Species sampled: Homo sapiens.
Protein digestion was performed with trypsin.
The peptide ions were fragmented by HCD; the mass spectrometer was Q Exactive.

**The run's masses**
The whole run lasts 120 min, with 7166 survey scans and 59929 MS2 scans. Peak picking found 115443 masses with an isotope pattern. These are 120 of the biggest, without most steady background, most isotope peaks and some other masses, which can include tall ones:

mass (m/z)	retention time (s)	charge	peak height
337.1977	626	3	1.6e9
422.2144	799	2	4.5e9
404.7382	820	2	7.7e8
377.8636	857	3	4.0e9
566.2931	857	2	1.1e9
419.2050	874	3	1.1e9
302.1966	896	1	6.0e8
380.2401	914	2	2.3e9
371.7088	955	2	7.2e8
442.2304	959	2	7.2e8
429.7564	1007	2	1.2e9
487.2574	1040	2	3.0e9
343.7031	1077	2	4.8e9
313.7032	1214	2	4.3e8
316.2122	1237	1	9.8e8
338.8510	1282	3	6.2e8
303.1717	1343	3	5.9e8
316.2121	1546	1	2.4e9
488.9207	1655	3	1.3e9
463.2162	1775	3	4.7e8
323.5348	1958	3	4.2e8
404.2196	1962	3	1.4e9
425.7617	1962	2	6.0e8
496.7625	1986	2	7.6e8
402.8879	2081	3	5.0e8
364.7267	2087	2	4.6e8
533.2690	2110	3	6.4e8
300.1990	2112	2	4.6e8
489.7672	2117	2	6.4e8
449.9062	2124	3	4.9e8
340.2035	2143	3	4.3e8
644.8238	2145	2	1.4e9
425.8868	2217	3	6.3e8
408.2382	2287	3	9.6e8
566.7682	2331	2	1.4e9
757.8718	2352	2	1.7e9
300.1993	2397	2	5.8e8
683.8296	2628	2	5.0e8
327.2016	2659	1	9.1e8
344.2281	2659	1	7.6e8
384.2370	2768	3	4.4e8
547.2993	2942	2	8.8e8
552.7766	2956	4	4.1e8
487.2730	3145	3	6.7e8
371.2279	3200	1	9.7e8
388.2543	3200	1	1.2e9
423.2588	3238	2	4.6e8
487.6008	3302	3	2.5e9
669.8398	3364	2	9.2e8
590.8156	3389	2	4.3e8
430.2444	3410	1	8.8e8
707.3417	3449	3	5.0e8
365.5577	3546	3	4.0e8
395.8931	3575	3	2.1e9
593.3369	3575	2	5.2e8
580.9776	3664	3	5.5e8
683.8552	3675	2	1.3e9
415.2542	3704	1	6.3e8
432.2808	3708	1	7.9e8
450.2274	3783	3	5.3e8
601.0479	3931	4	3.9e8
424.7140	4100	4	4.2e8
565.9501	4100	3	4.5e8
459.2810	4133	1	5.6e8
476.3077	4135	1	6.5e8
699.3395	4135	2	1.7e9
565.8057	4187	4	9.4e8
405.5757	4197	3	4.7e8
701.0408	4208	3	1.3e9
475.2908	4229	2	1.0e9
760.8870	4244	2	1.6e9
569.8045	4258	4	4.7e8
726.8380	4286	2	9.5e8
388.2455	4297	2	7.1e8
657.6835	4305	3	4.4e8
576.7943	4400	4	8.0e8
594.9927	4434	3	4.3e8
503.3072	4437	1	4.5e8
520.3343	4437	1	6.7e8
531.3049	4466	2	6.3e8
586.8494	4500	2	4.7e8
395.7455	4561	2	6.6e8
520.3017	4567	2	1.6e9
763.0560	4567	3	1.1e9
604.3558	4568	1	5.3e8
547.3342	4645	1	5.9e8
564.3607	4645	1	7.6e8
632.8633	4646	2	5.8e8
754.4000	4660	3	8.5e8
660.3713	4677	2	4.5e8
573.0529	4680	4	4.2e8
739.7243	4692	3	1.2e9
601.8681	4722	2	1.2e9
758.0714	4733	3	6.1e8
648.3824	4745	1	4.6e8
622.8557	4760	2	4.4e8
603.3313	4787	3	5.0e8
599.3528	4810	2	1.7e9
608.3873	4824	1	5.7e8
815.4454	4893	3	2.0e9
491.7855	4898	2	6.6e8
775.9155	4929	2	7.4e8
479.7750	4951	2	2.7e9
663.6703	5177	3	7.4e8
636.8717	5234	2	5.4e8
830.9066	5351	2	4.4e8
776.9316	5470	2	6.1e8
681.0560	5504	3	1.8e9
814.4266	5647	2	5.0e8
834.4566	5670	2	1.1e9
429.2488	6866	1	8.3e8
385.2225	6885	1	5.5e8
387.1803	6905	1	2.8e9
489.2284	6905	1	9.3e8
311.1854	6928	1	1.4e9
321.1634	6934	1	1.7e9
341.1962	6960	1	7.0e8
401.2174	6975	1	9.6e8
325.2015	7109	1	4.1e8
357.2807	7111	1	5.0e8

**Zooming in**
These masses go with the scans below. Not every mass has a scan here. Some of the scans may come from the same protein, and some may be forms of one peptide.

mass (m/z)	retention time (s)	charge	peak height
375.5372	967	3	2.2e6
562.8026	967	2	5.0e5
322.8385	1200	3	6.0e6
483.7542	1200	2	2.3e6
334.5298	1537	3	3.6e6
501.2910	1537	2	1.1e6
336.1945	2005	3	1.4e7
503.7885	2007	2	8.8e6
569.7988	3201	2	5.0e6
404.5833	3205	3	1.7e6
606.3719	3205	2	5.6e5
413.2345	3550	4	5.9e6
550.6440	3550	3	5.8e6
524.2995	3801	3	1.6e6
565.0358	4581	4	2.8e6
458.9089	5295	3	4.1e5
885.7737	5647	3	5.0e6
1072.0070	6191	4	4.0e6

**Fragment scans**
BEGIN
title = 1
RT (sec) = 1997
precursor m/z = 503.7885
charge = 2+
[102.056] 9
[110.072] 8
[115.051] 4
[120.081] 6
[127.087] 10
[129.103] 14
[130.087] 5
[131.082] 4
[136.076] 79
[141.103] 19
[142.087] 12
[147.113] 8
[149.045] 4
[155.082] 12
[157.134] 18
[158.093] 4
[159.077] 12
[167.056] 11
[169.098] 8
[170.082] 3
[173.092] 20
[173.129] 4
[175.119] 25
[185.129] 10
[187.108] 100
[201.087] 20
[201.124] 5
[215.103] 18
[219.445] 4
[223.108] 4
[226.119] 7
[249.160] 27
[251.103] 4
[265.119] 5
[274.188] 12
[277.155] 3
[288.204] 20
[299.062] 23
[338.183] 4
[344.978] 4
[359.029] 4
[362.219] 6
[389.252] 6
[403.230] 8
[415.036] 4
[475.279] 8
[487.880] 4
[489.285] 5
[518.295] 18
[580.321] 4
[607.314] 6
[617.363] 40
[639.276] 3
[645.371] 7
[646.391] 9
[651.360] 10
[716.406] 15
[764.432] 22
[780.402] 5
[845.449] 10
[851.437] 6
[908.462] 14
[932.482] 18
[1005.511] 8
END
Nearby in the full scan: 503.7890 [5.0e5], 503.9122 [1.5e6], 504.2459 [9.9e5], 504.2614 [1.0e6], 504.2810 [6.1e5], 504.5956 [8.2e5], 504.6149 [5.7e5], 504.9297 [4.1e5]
Likeliest peptide: K[GG]FVTELR, 99%
From: Anoctamin-1 (ANO1, Q5XXA6) (or a close relative)
Explained peaks:
* 175.12 = y(1)+
* 288.20 = y(2)+
* 518.30 = y(4)+
* 617.36 = y(5)+
* 764.43 = y(6)+
* 489.29 = b(3)+
* 158.09 = y(1)-NH3+
* 362.22 = a(2)+
* 102.06 = immonium E
* 120.08 = immonium F

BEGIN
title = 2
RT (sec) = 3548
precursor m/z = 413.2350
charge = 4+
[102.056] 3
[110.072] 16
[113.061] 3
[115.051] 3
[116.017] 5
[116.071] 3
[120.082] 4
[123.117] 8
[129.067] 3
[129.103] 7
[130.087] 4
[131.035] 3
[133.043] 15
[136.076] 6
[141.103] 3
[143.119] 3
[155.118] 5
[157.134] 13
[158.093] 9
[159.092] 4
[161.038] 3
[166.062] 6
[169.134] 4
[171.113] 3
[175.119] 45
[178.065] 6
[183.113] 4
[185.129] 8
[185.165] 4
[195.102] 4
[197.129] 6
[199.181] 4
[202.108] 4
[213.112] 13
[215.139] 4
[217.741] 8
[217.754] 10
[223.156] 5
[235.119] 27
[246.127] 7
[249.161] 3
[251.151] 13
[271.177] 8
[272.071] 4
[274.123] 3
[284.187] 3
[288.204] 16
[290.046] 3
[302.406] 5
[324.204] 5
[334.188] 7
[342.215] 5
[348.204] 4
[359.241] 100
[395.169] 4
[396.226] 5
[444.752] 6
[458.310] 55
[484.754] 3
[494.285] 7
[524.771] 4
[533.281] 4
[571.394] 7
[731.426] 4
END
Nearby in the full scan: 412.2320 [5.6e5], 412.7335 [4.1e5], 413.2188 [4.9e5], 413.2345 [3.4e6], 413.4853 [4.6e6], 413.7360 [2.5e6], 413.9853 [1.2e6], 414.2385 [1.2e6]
Likeliest peptide: VPHLTK[GG]EC[Carbamidomethyl]LVALR, 99%
From: Glutathione S-transferase omega-2 (GSTO2, Q9H4Y5)
Explained peaks:
* 175.12 = y(1)+
* 288.20 = y(2)+
* 359.24 = y(3)+
* 458.31 = y(4)+
* 571.39 = y(5)+
* 731.43 = y(6)+
* 197.13 = b(2)+
* 334.19 = b(3)+
* 158.09 = y(1)-NH3+
* 271.18 = y(2)-NH3+
* 342.22 = y(3)-NH3+
* 169.13 = a(2)+
* 143.12 = internal VA-CO
* 157.13 = internal AL-CO
* 171.11 = internal VA
* 185.13 = internal AL
* 215.14 = internal LT
* 223.16 = internal HL-CO
* 235.12 = internal PH
* 246.13 = internal C[Carbamidomethyl]L-CO
* 251.15 = internal HL
* 274.12 = internal C[Carbamidomethyl]L
* 348.20 = internal PHL
* 102.06 = immonium E
* 110.07 = immonium H
* 133.04 = immonium C(cam)

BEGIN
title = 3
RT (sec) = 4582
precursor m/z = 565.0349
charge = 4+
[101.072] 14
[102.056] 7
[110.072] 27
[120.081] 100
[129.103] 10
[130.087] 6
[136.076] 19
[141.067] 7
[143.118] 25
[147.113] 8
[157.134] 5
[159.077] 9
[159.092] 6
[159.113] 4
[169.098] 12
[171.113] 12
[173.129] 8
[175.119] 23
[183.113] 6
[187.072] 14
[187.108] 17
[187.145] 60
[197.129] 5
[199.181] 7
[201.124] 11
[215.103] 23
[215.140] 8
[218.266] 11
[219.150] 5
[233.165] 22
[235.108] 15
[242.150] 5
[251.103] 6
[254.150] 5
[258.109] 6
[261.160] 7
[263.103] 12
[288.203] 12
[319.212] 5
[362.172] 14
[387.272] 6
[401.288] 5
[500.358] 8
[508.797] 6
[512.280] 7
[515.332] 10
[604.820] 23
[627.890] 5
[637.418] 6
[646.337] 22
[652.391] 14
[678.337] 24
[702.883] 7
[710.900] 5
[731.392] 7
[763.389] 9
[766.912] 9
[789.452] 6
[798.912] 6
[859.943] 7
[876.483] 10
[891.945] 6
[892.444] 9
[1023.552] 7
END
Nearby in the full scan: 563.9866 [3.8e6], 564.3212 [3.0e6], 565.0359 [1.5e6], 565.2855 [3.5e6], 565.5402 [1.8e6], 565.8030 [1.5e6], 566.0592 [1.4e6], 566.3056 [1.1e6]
Likeliest peptide: VDFLGEAGIM[Oxidation]GQFSHHNIIR, 99%
From: Ephrin type-A receptor 2 (EPHA2, P29317)
Explained peaks:
* 175.12 = y(1)+
* 288.20 = y(2)+
* 401.29 = y(3)+
* 515.33 = y(4)+
* 652.39 = y(5)+
* 789.45 = y(6)+
* 876.48 = y(7)+
* 1023.55 = y(8)+
* 512.28 = y(8)++
* 604.82 = y(10)++
* 678.34 = y(11)++
* 763.39 = y(13)++
* 798.91 = y(14)++
* 891.95 = y(16)++
* 215.10 = b(2)+
* 362.17 = b(3)+
* 646.34 = y(11)-CH4SO++
* 731.39 = y(13)-CH4SO++
* 766.91 = y(14)-CH4SO++
* 859.94 = y(16)-CH4SO++
* 187.11 = a(2)+
* 143.12 = internal LG-CO
* 159.08 = internal GE-CO
* 171.11 = internal LG
* 187.07 = internal GE
* 233.17 = internal FL-CO
* 235.11 = internal FS
* 242.15 = internal AGI
* 258.11 = internal GEA
* 261.16 = internal FL
* 263.10 = internal DF
* 101.07 = immonium Q
* 102.06 = immonium E
* 110.07 = immonium H
* 120.08 = immonium F
* 892.44 = y(16)++ M+1

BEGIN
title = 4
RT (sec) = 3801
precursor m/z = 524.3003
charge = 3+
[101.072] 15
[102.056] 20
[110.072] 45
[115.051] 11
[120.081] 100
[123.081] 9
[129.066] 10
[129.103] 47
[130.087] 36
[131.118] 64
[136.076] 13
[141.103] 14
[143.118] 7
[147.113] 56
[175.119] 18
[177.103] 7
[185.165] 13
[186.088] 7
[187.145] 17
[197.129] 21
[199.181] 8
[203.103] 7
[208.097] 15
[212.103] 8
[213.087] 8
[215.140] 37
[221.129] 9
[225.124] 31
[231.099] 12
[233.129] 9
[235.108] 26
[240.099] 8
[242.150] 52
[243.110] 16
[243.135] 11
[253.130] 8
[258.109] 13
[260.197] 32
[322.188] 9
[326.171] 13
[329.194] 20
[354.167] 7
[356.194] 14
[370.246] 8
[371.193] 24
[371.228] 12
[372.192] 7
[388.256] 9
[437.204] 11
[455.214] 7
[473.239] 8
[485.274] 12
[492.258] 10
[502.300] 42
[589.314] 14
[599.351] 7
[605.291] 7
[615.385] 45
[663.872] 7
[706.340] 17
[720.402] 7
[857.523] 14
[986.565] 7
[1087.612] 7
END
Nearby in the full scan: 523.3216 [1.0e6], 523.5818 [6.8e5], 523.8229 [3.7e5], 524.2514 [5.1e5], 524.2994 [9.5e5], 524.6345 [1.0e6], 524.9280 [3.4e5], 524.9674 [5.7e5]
Likeliest peptide: LQELTEK[GG]LNQLK, 99%
From: T-complex protein 11-like protein 2 (TCP11L2, Q8N4U5)
Explained peaks:
* 147.11 = y(1)+
* 260.20 = y(2)+
* 388.26 = y(3)+
* 502.30 = y(4)+
* 615.39 = y(5)+
* 857.52 = y(6)+
* 986.57 = y(7)+
* 1087.61 = y(8)+
* 242.15 = b(2)+
* 371.19 = b(3)+
* 129.10 = y(1)-H2O+
* 130.09 = y(1)-NH3+
* 370.25 = y(3)-H2O+
* 371.23 = y(3)-NH3+
* 485.27 = y(4)-NH3+
* 720.40 = y(11)-H2O++
* 225.12 = b(2)-NH3+
* 354.17 = b(3)-NH3+
* 356.19 = internal LNQ
* 473.24 = internal TEK[GG]
* 101.07 = immonium Q
* 102.06 = immonium E

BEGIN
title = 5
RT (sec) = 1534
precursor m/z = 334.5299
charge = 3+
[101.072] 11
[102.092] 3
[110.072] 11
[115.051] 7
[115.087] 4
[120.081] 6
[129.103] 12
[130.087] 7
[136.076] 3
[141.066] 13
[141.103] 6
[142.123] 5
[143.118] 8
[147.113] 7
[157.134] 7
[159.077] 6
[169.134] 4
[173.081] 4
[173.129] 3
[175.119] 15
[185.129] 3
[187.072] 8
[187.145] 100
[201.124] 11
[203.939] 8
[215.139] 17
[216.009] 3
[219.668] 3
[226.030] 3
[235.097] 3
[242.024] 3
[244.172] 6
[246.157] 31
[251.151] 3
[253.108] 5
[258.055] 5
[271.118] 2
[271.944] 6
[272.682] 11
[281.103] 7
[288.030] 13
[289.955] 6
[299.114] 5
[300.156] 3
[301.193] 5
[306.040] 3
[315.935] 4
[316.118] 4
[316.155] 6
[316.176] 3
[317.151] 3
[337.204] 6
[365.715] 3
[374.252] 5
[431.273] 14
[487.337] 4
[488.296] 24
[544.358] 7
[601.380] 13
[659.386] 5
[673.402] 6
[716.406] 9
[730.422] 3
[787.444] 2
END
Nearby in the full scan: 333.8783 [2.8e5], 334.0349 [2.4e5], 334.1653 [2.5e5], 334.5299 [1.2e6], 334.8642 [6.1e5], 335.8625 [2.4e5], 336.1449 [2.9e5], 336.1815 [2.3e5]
Likeliest peptide: TLADIK[GG]AR, 99%
From: Polycomb group protein ASXL1 (ASXL1, Q8IXJ9) (or a close relative)
Explained peaks:
* 175.12 = y(1)+
* 246.16 = y(2)+
* 488.30 = y(3)+
* 601.38 = y(4)+
* 301.19 = y(4)++
* 716.41 = y(5)+
* 787.44 = y(6)+
* 215.14 = b(2)+
* 187.15 = a(2)+
* 157.13 = internal LA-CO
* 159.08 = internal AD-CO
* 185.13 = internal LA
* 187.07 = internal AD
* 300.16 = internal LAD

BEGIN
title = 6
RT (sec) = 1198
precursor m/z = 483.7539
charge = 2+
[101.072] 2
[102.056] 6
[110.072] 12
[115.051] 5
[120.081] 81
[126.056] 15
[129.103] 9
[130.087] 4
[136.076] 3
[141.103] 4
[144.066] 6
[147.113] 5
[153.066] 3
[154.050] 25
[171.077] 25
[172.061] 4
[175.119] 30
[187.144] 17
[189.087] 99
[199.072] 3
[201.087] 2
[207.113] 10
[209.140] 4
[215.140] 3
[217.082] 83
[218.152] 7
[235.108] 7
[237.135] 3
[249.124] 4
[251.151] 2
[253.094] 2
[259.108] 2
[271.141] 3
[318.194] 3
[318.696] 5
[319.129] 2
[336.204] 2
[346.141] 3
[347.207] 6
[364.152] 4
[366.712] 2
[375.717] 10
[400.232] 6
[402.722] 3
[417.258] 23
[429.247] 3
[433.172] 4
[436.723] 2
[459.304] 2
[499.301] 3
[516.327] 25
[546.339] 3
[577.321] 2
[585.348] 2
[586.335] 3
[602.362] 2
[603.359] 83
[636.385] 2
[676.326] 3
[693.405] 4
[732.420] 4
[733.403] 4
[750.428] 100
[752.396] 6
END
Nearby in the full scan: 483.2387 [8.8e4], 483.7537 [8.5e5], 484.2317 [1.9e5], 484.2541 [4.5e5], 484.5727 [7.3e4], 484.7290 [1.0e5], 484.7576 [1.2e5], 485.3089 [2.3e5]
Likeliest peptide: SEFSVK[GG]R, 99%
From: Sorting nexin-2 (SNX2, O60749)
Explained peaks:
* 175.12 = y(1)+
* 417.26 = y(2)+
* 516.33 = y(3)+
* 603.36 = y(4)+
* 750.43 = y(5)+
* 375.72 = y(5)++
* 217.08 = b(2)+
* 364.15 = b(3)+
* 400.23 = y(2)-NH3+
* 499.30 = y(3)-NH3+
* 585.35 = y(4)-H2O+
* 586.34 = y(4)-NH3+
* 732.42 = y(5)-H2O+
* 733.40 = y(5)-NH3+
* 366.71 = y(5)-H2O++
* 199.07 = b(2)-H2O+
* 346.14 = b(3)-H2O+
* 433.17 = b(4)-H2O+
* 189.09 = a(2)+
* 207.11 = internal FS-CO
* 235.11 = internal FS
* 429.25 = internal SVK[GG]
* 102.06 = immonium E
* 120.08 = immonium F

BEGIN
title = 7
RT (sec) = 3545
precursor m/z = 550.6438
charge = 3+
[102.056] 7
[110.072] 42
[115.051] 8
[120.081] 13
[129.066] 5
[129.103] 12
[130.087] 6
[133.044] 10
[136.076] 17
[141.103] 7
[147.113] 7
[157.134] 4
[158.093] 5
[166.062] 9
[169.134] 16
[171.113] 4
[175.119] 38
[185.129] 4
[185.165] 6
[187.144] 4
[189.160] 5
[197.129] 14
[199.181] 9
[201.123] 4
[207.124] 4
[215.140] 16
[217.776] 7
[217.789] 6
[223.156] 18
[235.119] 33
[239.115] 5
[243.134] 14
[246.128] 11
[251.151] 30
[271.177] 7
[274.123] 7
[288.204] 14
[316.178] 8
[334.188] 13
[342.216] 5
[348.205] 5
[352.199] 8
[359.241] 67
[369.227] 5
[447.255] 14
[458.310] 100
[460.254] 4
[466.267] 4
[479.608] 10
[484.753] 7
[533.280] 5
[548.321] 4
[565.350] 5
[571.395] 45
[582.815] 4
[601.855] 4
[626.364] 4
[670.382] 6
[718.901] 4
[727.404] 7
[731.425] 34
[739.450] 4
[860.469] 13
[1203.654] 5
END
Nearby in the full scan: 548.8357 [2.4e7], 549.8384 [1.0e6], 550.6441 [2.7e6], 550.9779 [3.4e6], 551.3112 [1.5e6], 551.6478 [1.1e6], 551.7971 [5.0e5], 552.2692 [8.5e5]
Same neutral mass as scan 2, at another charge and at about the same time. The peaks in common include that scan's b(2)+, b(3)+, y(1)+, y(2)+, y(3)+, y(4)+, y(5)+ and y(6)+.
Likeliest peptide: VPHLTK[GG]EC[Carbamidomethyl]LVALR, 99%
From: Glutathione S-transferase omega-2 (GSTO2, Q9H4Y5)
Explained peaks:
* 175.12 = y(1)+
* 288.20 = y(2)+
* 359.24 = y(3)+
* 458.31 = y(4)+
* 571.40 = y(5)+
* 731.43 = y(6)+
* 860.47 = y(7)+
* 1203.65 = y(9)+
* 727.40 = y(11)++
* 197.13 = b(2)+
* 334.19 = b(3)+
* 548.32 = b(5)+
* 460.25 = b(7)++
* 158.09 = y(1)-NH3+
* 271.18 = y(2)-NH3+
* 342.22 = y(3)-NH3+
* 316.18 = b(3)-H2O+
* 169.13 = a(2)+
* 157.13 = internal AL-CO
* 171.11 = internal VA
* 185.13 = internal AL
* 187.14 = internal LT-CO
* 207.12 = internal PH-CO
* 215.14 = internal LT
* 223.16 = internal HL-CO
* 235.12 = internal PH
* 246.13 = internal C[Carbamidomethyl]L-CO
* 251.15 = internal HL
* 274.12 = internal C[Carbamidomethyl]L
* 348.21 = internal PHL
* 352.20 = internal HLT
* 102.06 = immonium E
* 110.07 = immonium H
* 133.04 = immonium C(cam)

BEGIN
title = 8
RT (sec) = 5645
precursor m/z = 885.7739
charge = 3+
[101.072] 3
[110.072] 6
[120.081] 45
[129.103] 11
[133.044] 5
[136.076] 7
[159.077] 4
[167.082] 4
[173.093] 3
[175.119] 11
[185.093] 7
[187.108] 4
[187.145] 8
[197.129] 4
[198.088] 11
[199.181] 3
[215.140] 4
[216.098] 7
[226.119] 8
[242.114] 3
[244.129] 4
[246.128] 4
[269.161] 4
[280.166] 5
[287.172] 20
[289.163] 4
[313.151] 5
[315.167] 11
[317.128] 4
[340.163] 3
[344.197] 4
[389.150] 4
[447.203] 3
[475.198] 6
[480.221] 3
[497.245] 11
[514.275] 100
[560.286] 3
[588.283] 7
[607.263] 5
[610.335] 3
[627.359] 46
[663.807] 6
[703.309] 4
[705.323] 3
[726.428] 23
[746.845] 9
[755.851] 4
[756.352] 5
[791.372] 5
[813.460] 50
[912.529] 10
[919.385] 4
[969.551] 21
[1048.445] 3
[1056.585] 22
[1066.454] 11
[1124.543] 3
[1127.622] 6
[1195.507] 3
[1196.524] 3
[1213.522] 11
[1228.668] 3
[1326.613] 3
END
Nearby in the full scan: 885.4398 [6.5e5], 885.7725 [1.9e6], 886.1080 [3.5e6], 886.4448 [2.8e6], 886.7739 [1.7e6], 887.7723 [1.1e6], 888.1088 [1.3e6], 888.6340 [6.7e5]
Likeliest peptide: ASGVC[Carbamidomethyl]IDSEFFLTTASGVSVLPQNR, 99%
From: Secernin-1 (SCRN1, Q12765)
Explained peaks:
* 175.12 = y(1)+
* 289.16 = y(2)+
* 514.28 = y(4)+
* 627.36 = y(5)+
* 726.43 = y(6)+
* 813.46 = y(7)+
* 912.53 = y(8)+
* 969.55 = y(9)+
* 1056.59 = y(10)+
* 1127.62 = y(11)+
* 1228.67 = y(12)+
* 159.08 = b(2)+
* 216.10 = b(3)+
* 315.17 = b(4)+
* 475.20 = b(5)+
* 588.28 = b(6)+
* 703.31 = b(7)+
* 919.39 = b(9)+
* 1066.45 = b(10)+
* 1213.52 = b(11)+
* 1326.61 = b(12)+
* 497.25 = y(4)-NH3+
* 610.34 = y(5)-NH3+
* 198.09 = b(3)-H2O+
* 1048.45 = b(10)-H2O+
* 1195.51 = b(11)-H2O+
* 287.17 = a(4)+
* 447.20 = a(5)+
* 560.29 = a(6)+
* 173.09 = internal TA
* 187.11 = internal VS
* 187.15 = internal LT-CO
* 197.13 = internal LT-H2O
* 215.14 = internal LT
* 226.12 = internal PQ
* 244.13 = internal SGV
* 317.13 = internal GVC[Carbamidomethyl]
* 340.16 = internal PQN
* 389.15 = internal C[Carbamidomethyl]ID
* 101.07 = immonium Q
* 120.08 = immonium F
* 133.04 = immonium C(cam)

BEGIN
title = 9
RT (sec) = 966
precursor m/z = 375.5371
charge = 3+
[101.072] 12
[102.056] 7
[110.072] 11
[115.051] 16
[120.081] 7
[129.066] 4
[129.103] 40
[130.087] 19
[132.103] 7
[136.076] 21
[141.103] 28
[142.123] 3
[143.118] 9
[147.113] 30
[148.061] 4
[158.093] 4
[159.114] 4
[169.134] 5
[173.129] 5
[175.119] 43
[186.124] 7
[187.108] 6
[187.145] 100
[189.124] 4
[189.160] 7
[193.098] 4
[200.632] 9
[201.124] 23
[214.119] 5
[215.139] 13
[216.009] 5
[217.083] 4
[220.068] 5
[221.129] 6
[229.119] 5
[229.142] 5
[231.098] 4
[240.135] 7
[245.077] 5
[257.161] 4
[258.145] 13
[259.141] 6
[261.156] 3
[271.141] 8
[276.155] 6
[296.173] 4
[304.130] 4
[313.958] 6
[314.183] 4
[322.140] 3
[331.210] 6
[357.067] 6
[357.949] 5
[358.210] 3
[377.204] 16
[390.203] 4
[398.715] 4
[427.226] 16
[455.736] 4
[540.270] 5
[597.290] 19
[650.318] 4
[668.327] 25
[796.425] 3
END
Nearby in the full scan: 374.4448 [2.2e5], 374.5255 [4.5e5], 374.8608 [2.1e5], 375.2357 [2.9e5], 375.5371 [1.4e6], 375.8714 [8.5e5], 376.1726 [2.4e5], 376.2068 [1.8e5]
Likeliest peptide: TLK[GG]AGYTEK, 99%
From: Ephrin type-A receptor 2 (EPHA2, P29317)
Explained peaks:
* 147.11 = y(1)+
* 276.16 = y(2)+
* 377.20 = y(3)+
* 540.27 = y(4)+
* 597.29 = y(5)+
* 668.33 = y(6)+
* 455.74 = y(7)++
* 215.14 = b(2)+
* 229.14 = b(3)++
* 129.10 = y(1)-H2O+
* 130.09 = y(1)-NH3+
* 258.15 = y(2)-H2O+
* 650.32 = y(6)-H2O+
* 187.15 = a(2)+
* 101.07 = internal AG-CO
* 129.07 = internal AG
* 231.10 = internal TE
* 304.13 = internal GYT-H2O
* 314.18 = internal K[GG]A
* 322.14 = internal GYT
* 102.06 = immonium E
* 136.08 = immonium Y

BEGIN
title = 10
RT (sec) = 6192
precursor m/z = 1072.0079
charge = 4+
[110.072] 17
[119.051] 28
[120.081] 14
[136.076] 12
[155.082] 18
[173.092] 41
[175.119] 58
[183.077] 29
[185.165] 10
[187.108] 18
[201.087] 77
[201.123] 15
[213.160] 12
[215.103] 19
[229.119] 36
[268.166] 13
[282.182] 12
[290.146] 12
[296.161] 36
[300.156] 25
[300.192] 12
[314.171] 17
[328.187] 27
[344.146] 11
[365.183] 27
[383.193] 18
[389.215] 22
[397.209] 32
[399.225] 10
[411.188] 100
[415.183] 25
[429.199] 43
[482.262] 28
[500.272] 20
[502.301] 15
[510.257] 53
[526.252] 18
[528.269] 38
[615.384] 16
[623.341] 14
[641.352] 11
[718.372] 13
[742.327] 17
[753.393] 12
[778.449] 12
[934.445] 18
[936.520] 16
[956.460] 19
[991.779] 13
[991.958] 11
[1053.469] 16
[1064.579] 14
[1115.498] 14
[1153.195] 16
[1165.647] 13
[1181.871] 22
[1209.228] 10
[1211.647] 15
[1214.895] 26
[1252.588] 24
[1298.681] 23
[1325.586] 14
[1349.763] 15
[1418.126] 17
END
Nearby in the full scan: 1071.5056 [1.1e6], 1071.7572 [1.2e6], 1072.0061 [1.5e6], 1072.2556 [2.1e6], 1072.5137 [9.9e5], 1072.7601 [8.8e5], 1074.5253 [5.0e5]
Likeliest peptide: EALDVIVSLLEEHGQGGNYFEDANSC[Carbamidomethyl]HSFQSAYLIVDR at M+2, 98%
From: Secernin-1 (SCRN1, Q12765)
Explained peaks:
* 175.12 = y(1)+
* 290.15 = y(2)+
* 389.22 = y(3)+
* 502.30 = y(4)+
* 615.38 = y(5)+
* 778.45 = y(6)+
* 936.52 = y(8)+
* 1064.58 = y(9)+
* 1211.65 = y(10)+
* 1298.68 = y(11)+
* 718.37 = y(12)++
* 934.45 = y(16)++
* 991.96 = y(17)++
* 1325.59 = y(23)++
* 1418.13 = y(25)++
* 1181.87 = y(31)+++
* 1214.90 = y(32)+++
* 1252.59 = y(33)+++
* 201.09 = b(2)+
* 314.17 = b(3)+
* 429.20 = b(4)+
* 528.27 = b(5)+
* 641.35 = b(6)+
* 753.39 = b(14)++
* 183.08 = b(2)-H2O+
* 296.16 = b(3)-H2O+
* 411.19 = b(4)-H2O+
* 510.26 = b(5)-H2O+
* 623.34 = b(6)-H2O+
* 173.09 = a(2)+
* 500.27 = a(5)+
* 185.17 = internal VI-CO
* 187.11 = internal VS
* 201.12 = internal SL
* 213.16 = internal VI
* 215.10 = internal DV
* 229.12 = internal LD
* 282.18 = internal IVS-H2O
* 300.16 = internal ALD
* 300.19 = internal IVS
* 328.19 = internal LDV
* 399.23 = internal ALDV
* 110.07 = immonium H
* 120.08 = immonium F
* 136.08 = immonium Y

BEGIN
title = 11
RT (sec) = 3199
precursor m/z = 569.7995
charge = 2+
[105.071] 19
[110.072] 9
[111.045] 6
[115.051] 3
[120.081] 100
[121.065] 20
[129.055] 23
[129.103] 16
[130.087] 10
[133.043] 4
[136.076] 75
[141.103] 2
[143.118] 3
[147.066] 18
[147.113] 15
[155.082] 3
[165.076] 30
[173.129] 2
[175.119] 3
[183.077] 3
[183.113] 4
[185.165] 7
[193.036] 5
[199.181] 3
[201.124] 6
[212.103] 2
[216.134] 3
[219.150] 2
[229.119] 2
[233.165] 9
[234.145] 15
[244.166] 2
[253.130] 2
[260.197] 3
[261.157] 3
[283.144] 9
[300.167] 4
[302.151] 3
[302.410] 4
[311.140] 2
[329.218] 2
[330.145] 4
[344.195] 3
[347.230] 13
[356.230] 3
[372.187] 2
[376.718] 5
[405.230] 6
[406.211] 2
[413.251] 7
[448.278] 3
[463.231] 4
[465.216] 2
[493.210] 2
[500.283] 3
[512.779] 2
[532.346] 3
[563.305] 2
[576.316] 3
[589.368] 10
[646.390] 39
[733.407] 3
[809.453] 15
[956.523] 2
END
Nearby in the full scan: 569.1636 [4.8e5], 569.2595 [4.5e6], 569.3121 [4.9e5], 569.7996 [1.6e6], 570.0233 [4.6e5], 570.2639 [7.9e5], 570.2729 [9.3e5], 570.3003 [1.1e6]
Likeliest peptide: [Gln->pyro-Glu]-QAFYGK[GG]LSK, 99%
From: Polycomb group protein ASXL1 (ASXL1, Q8IXJ9)
Explained peaks:
* 147.11 = y(1)+
* 234.15 = y(2)+
* 347.23 = y(3)+
* 589.37 = y(4)+
* 646.39 = y(5)+
* 809.45 = y(6)+
* 405.23 = y(6)++
* 956.52 = y(7)+
* 183.08 = b(2)+
* 330.15 = b(3)+
* 493.21 = b(4)+
* 129.10 = y(1)-H2O+
* 130.09 = y(1)-NH3+
* 216.13 = y(2)-H2O+
* 329.22 = y(3)-H2O+
* 155.08 = a(2)+
* 302.15 = a(3)+
* 465.22 = a(4)+
* 173.13 = internal LS-CO
* 183.11 = internal LS-H2O
* 201.12 = internal LS
* 283.14 = internal FY-CO
* 300.17 = internal GK[GG]
* 311.14 = internal FY
* 356.23 = internal K[GG]L
* 413.25 = internal GK[GG]L
* 463.23 = internal YGK[GG]
* 500.28 = internal GK[GG]LS
* 576.32 = internal YGK[GG]L
* 120.08 = immonium F
* 136.08 = immonium Y

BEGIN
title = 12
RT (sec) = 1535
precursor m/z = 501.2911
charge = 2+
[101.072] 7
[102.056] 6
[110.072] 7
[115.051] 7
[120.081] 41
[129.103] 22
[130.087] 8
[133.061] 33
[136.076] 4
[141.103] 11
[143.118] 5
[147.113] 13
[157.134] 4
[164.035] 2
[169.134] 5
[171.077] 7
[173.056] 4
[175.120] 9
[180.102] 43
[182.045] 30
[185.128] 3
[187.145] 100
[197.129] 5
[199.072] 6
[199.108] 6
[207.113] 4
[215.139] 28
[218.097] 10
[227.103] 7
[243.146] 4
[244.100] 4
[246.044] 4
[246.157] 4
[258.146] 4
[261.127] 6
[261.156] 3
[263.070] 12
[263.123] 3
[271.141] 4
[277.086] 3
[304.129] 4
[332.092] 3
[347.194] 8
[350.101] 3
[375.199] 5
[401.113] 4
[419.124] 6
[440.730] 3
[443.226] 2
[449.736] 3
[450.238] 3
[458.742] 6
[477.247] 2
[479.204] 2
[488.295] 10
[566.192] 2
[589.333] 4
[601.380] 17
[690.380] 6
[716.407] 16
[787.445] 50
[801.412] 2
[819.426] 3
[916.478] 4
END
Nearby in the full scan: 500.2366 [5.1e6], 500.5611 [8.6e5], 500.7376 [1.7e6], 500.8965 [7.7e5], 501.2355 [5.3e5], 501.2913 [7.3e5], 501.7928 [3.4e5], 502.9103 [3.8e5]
The same neutral mass as scan 5, at another charge and at about the same time. Recurring here: that scan's b(2)+, y(1)+, y(2)+, y(3)+, y(4)+, y(5)+ and y(6)+.
Likeliest peptide: TLADIK[GG]AR, 99%
From: Polycomb group protein ASXL1 (ASXL1, Q8IXJ9) (or a close relative)
Explained peaks:
* 175.12 = y(1)+
* 246.16 = y(2)+
* 488.30 = y(3)+
* 601.38 = y(4)+
* 716.41 = y(5)+
* 787.45 = y(6)+
* 215.14 = b(2)+
* 197.13 = b(2)-H2O+
* 187.15 = a(2)+

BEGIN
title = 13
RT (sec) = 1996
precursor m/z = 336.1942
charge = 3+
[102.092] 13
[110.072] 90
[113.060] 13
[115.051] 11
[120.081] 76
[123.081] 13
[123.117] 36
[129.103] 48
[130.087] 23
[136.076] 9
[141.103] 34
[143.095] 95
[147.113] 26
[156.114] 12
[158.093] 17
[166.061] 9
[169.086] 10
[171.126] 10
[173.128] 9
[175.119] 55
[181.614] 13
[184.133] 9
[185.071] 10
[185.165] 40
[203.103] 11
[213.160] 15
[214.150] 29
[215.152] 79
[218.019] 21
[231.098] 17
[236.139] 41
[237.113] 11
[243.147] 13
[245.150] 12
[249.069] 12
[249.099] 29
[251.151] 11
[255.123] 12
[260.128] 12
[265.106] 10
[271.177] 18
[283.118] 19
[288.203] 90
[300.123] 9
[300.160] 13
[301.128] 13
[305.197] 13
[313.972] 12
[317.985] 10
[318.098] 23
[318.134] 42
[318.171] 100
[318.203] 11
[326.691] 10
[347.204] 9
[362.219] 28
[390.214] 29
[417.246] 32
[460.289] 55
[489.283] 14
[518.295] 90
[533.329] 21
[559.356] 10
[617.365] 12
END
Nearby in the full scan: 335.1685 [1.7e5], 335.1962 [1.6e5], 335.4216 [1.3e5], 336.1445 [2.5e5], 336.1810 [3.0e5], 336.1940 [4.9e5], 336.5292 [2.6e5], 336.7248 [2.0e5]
The same neutral mass as scan 1, at another charge and at about the same time. The peaks in common include that scan's b(3)+, y(1)+, y(2)+, y(4)+ and y(5)+.
Likeliest peptide: K[GG]FVTELR, 98%
From: Anoctamin-1 (ANO1, Q5XXA6) (or a close relative)
Explained peaks:
* 175.12 = y(1)+
* 288.20 = y(2)+
* 417.25 = y(3)+
* 518.30 = y(4)+
* 617.37 = y(5)+
* 390.21 = b(2)+
* 489.28 = b(3)+
* 158.09 = y(1)-NH3+
* 271.18 = y(2)-NH3+
* 236.14 = b(3)-H2O++
* 215.15 = a(1)+
* 362.22 = a(2)+
* 120.08 = immonium F

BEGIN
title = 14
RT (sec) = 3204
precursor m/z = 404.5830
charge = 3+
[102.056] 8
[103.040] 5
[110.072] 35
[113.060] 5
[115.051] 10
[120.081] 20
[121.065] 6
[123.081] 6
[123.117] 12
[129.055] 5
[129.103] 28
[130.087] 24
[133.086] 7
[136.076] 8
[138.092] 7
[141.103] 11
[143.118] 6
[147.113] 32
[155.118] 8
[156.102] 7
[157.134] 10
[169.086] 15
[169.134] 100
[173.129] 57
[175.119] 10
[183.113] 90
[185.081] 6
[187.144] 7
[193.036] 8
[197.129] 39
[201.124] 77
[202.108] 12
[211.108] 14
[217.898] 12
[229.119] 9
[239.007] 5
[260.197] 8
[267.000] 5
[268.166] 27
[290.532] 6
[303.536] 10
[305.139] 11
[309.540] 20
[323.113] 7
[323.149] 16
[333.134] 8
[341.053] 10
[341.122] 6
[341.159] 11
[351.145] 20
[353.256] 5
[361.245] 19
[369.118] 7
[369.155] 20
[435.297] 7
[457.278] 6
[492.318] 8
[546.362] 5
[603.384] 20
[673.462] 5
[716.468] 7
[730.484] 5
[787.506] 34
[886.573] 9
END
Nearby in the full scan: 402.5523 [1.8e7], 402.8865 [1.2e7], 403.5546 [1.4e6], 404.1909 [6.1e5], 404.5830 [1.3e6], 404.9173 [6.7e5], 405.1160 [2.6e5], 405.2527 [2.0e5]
Likeliest peptide: EVPVAIK[GG]TLK, 99%
From: Ephrin type-A receptor 2 (EPHA2, P29317)
Explained peaks:
* 147.11 = y(1)+
* 260.20 = y(2)+
* 361.25 = y(3)+
* 603.38 = y(4)+
* 716.47 = y(5)+
* 787.51 = y(6)+
* 886.57 = y(7)+
* 492.32 = y(8)++
* 229.12 = b(2)+
* 129.10 = y(1)-H2O+
* 130.09 = y(1)-NH3+
* 211.11 = b(2)-H2O+
* 102.06 = a(1)+
* 201.12 = a(2)+
* 268.17 = internal PVA
* 457.28 = internal IK[GG]T

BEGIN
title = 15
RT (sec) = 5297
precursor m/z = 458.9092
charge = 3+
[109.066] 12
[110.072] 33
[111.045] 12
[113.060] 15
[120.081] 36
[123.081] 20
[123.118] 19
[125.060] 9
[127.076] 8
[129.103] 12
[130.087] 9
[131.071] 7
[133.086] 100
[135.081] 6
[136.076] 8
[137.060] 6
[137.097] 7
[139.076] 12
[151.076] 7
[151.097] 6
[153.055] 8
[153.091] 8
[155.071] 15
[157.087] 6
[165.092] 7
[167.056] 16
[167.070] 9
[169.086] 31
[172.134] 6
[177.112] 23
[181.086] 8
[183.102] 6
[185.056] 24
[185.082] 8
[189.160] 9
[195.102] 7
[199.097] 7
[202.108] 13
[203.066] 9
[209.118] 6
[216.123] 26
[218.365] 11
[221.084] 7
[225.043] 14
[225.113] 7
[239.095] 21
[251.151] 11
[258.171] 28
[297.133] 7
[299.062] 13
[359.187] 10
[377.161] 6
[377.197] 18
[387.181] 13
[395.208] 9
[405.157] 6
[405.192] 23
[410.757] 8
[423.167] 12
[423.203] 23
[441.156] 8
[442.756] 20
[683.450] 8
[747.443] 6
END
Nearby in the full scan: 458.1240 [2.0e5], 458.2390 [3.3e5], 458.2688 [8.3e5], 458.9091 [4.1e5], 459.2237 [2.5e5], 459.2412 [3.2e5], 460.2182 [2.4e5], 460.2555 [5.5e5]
Likeliest peptide: no peptide assigned

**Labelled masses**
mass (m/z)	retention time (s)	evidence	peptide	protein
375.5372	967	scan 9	TLK[GG]AGYTEK	EPHA2
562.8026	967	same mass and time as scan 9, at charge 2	TLK[GG]AGYTEK	EPHA2
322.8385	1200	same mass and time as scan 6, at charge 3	SEFSVK[GG]R	SNX2
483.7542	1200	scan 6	SEFSVK[GG]R	SNX2
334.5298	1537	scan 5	TLADIK[GG]AR	ASXL1 (or a close relative)
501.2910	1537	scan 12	TLADIK[GG]AR	ASXL1 (or a close relative)
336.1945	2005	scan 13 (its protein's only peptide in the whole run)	K[GG]FVTELR	ANO1 (or a close relative) (rests on one peptide)
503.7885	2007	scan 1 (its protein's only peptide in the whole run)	K[GG]FVTELR	ANO1 (or a close relative) (rests on one peptide)
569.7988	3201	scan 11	[Gln->pyro-Glu]-QAFYGK[GG]LSK	ASXL1
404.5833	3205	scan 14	EVPVAIK[GG]TLK	EPHA2
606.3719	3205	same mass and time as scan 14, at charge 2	EVPVAIK[GG]TLK	EPHA2
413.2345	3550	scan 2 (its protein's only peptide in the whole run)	VPHLTK[GG]EC[Carbamidomethyl]LVALR	GSTO2 (rests on one peptide)
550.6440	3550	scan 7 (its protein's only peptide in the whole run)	VPHLTK[GG]EC[Carbamidomethyl]LVALR	GSTO2 (rests on one peptide)
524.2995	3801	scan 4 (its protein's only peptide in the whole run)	LQELTEK[GG]LNQLK	TCP11L2 (rests on one peptide)
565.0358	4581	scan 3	VDFLGEAGIM[Oxidation]GQFSHHNIIR	EPHA2
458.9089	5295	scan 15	unknown	-
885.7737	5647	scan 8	ASGVC[Carbamidomethyl]IDSEFFLTTASGVSVLPQNR	SCRN1
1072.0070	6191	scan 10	EALDVIVSLLEEHGQGGNYFEDANSC[Carbamidomethyl]HSFQSAYLIVDR at M+2	SCRN1

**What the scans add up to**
- Scans 3, 9 and 14: 3 peptides of Ephrin type-A receptor 2 (EPHA2, P29317). These scans cover residues 640-655 and 658-677 of its 976 residues.
- Scans 5, 11 and 12: 2 peptides of Polycomb group protein ASXL1 (ASXL1, Q8IXJ9). These scans cover residues 613-620 and 1438-1446 of its 1541 residues. 1 of the peptides could also come from a close relative.
- Scans 8 and 10: 2 peptides of Secernin-1 (SCRN1, Q12765). These scans cover residues 125-162 and 262-286 of its 414 residues.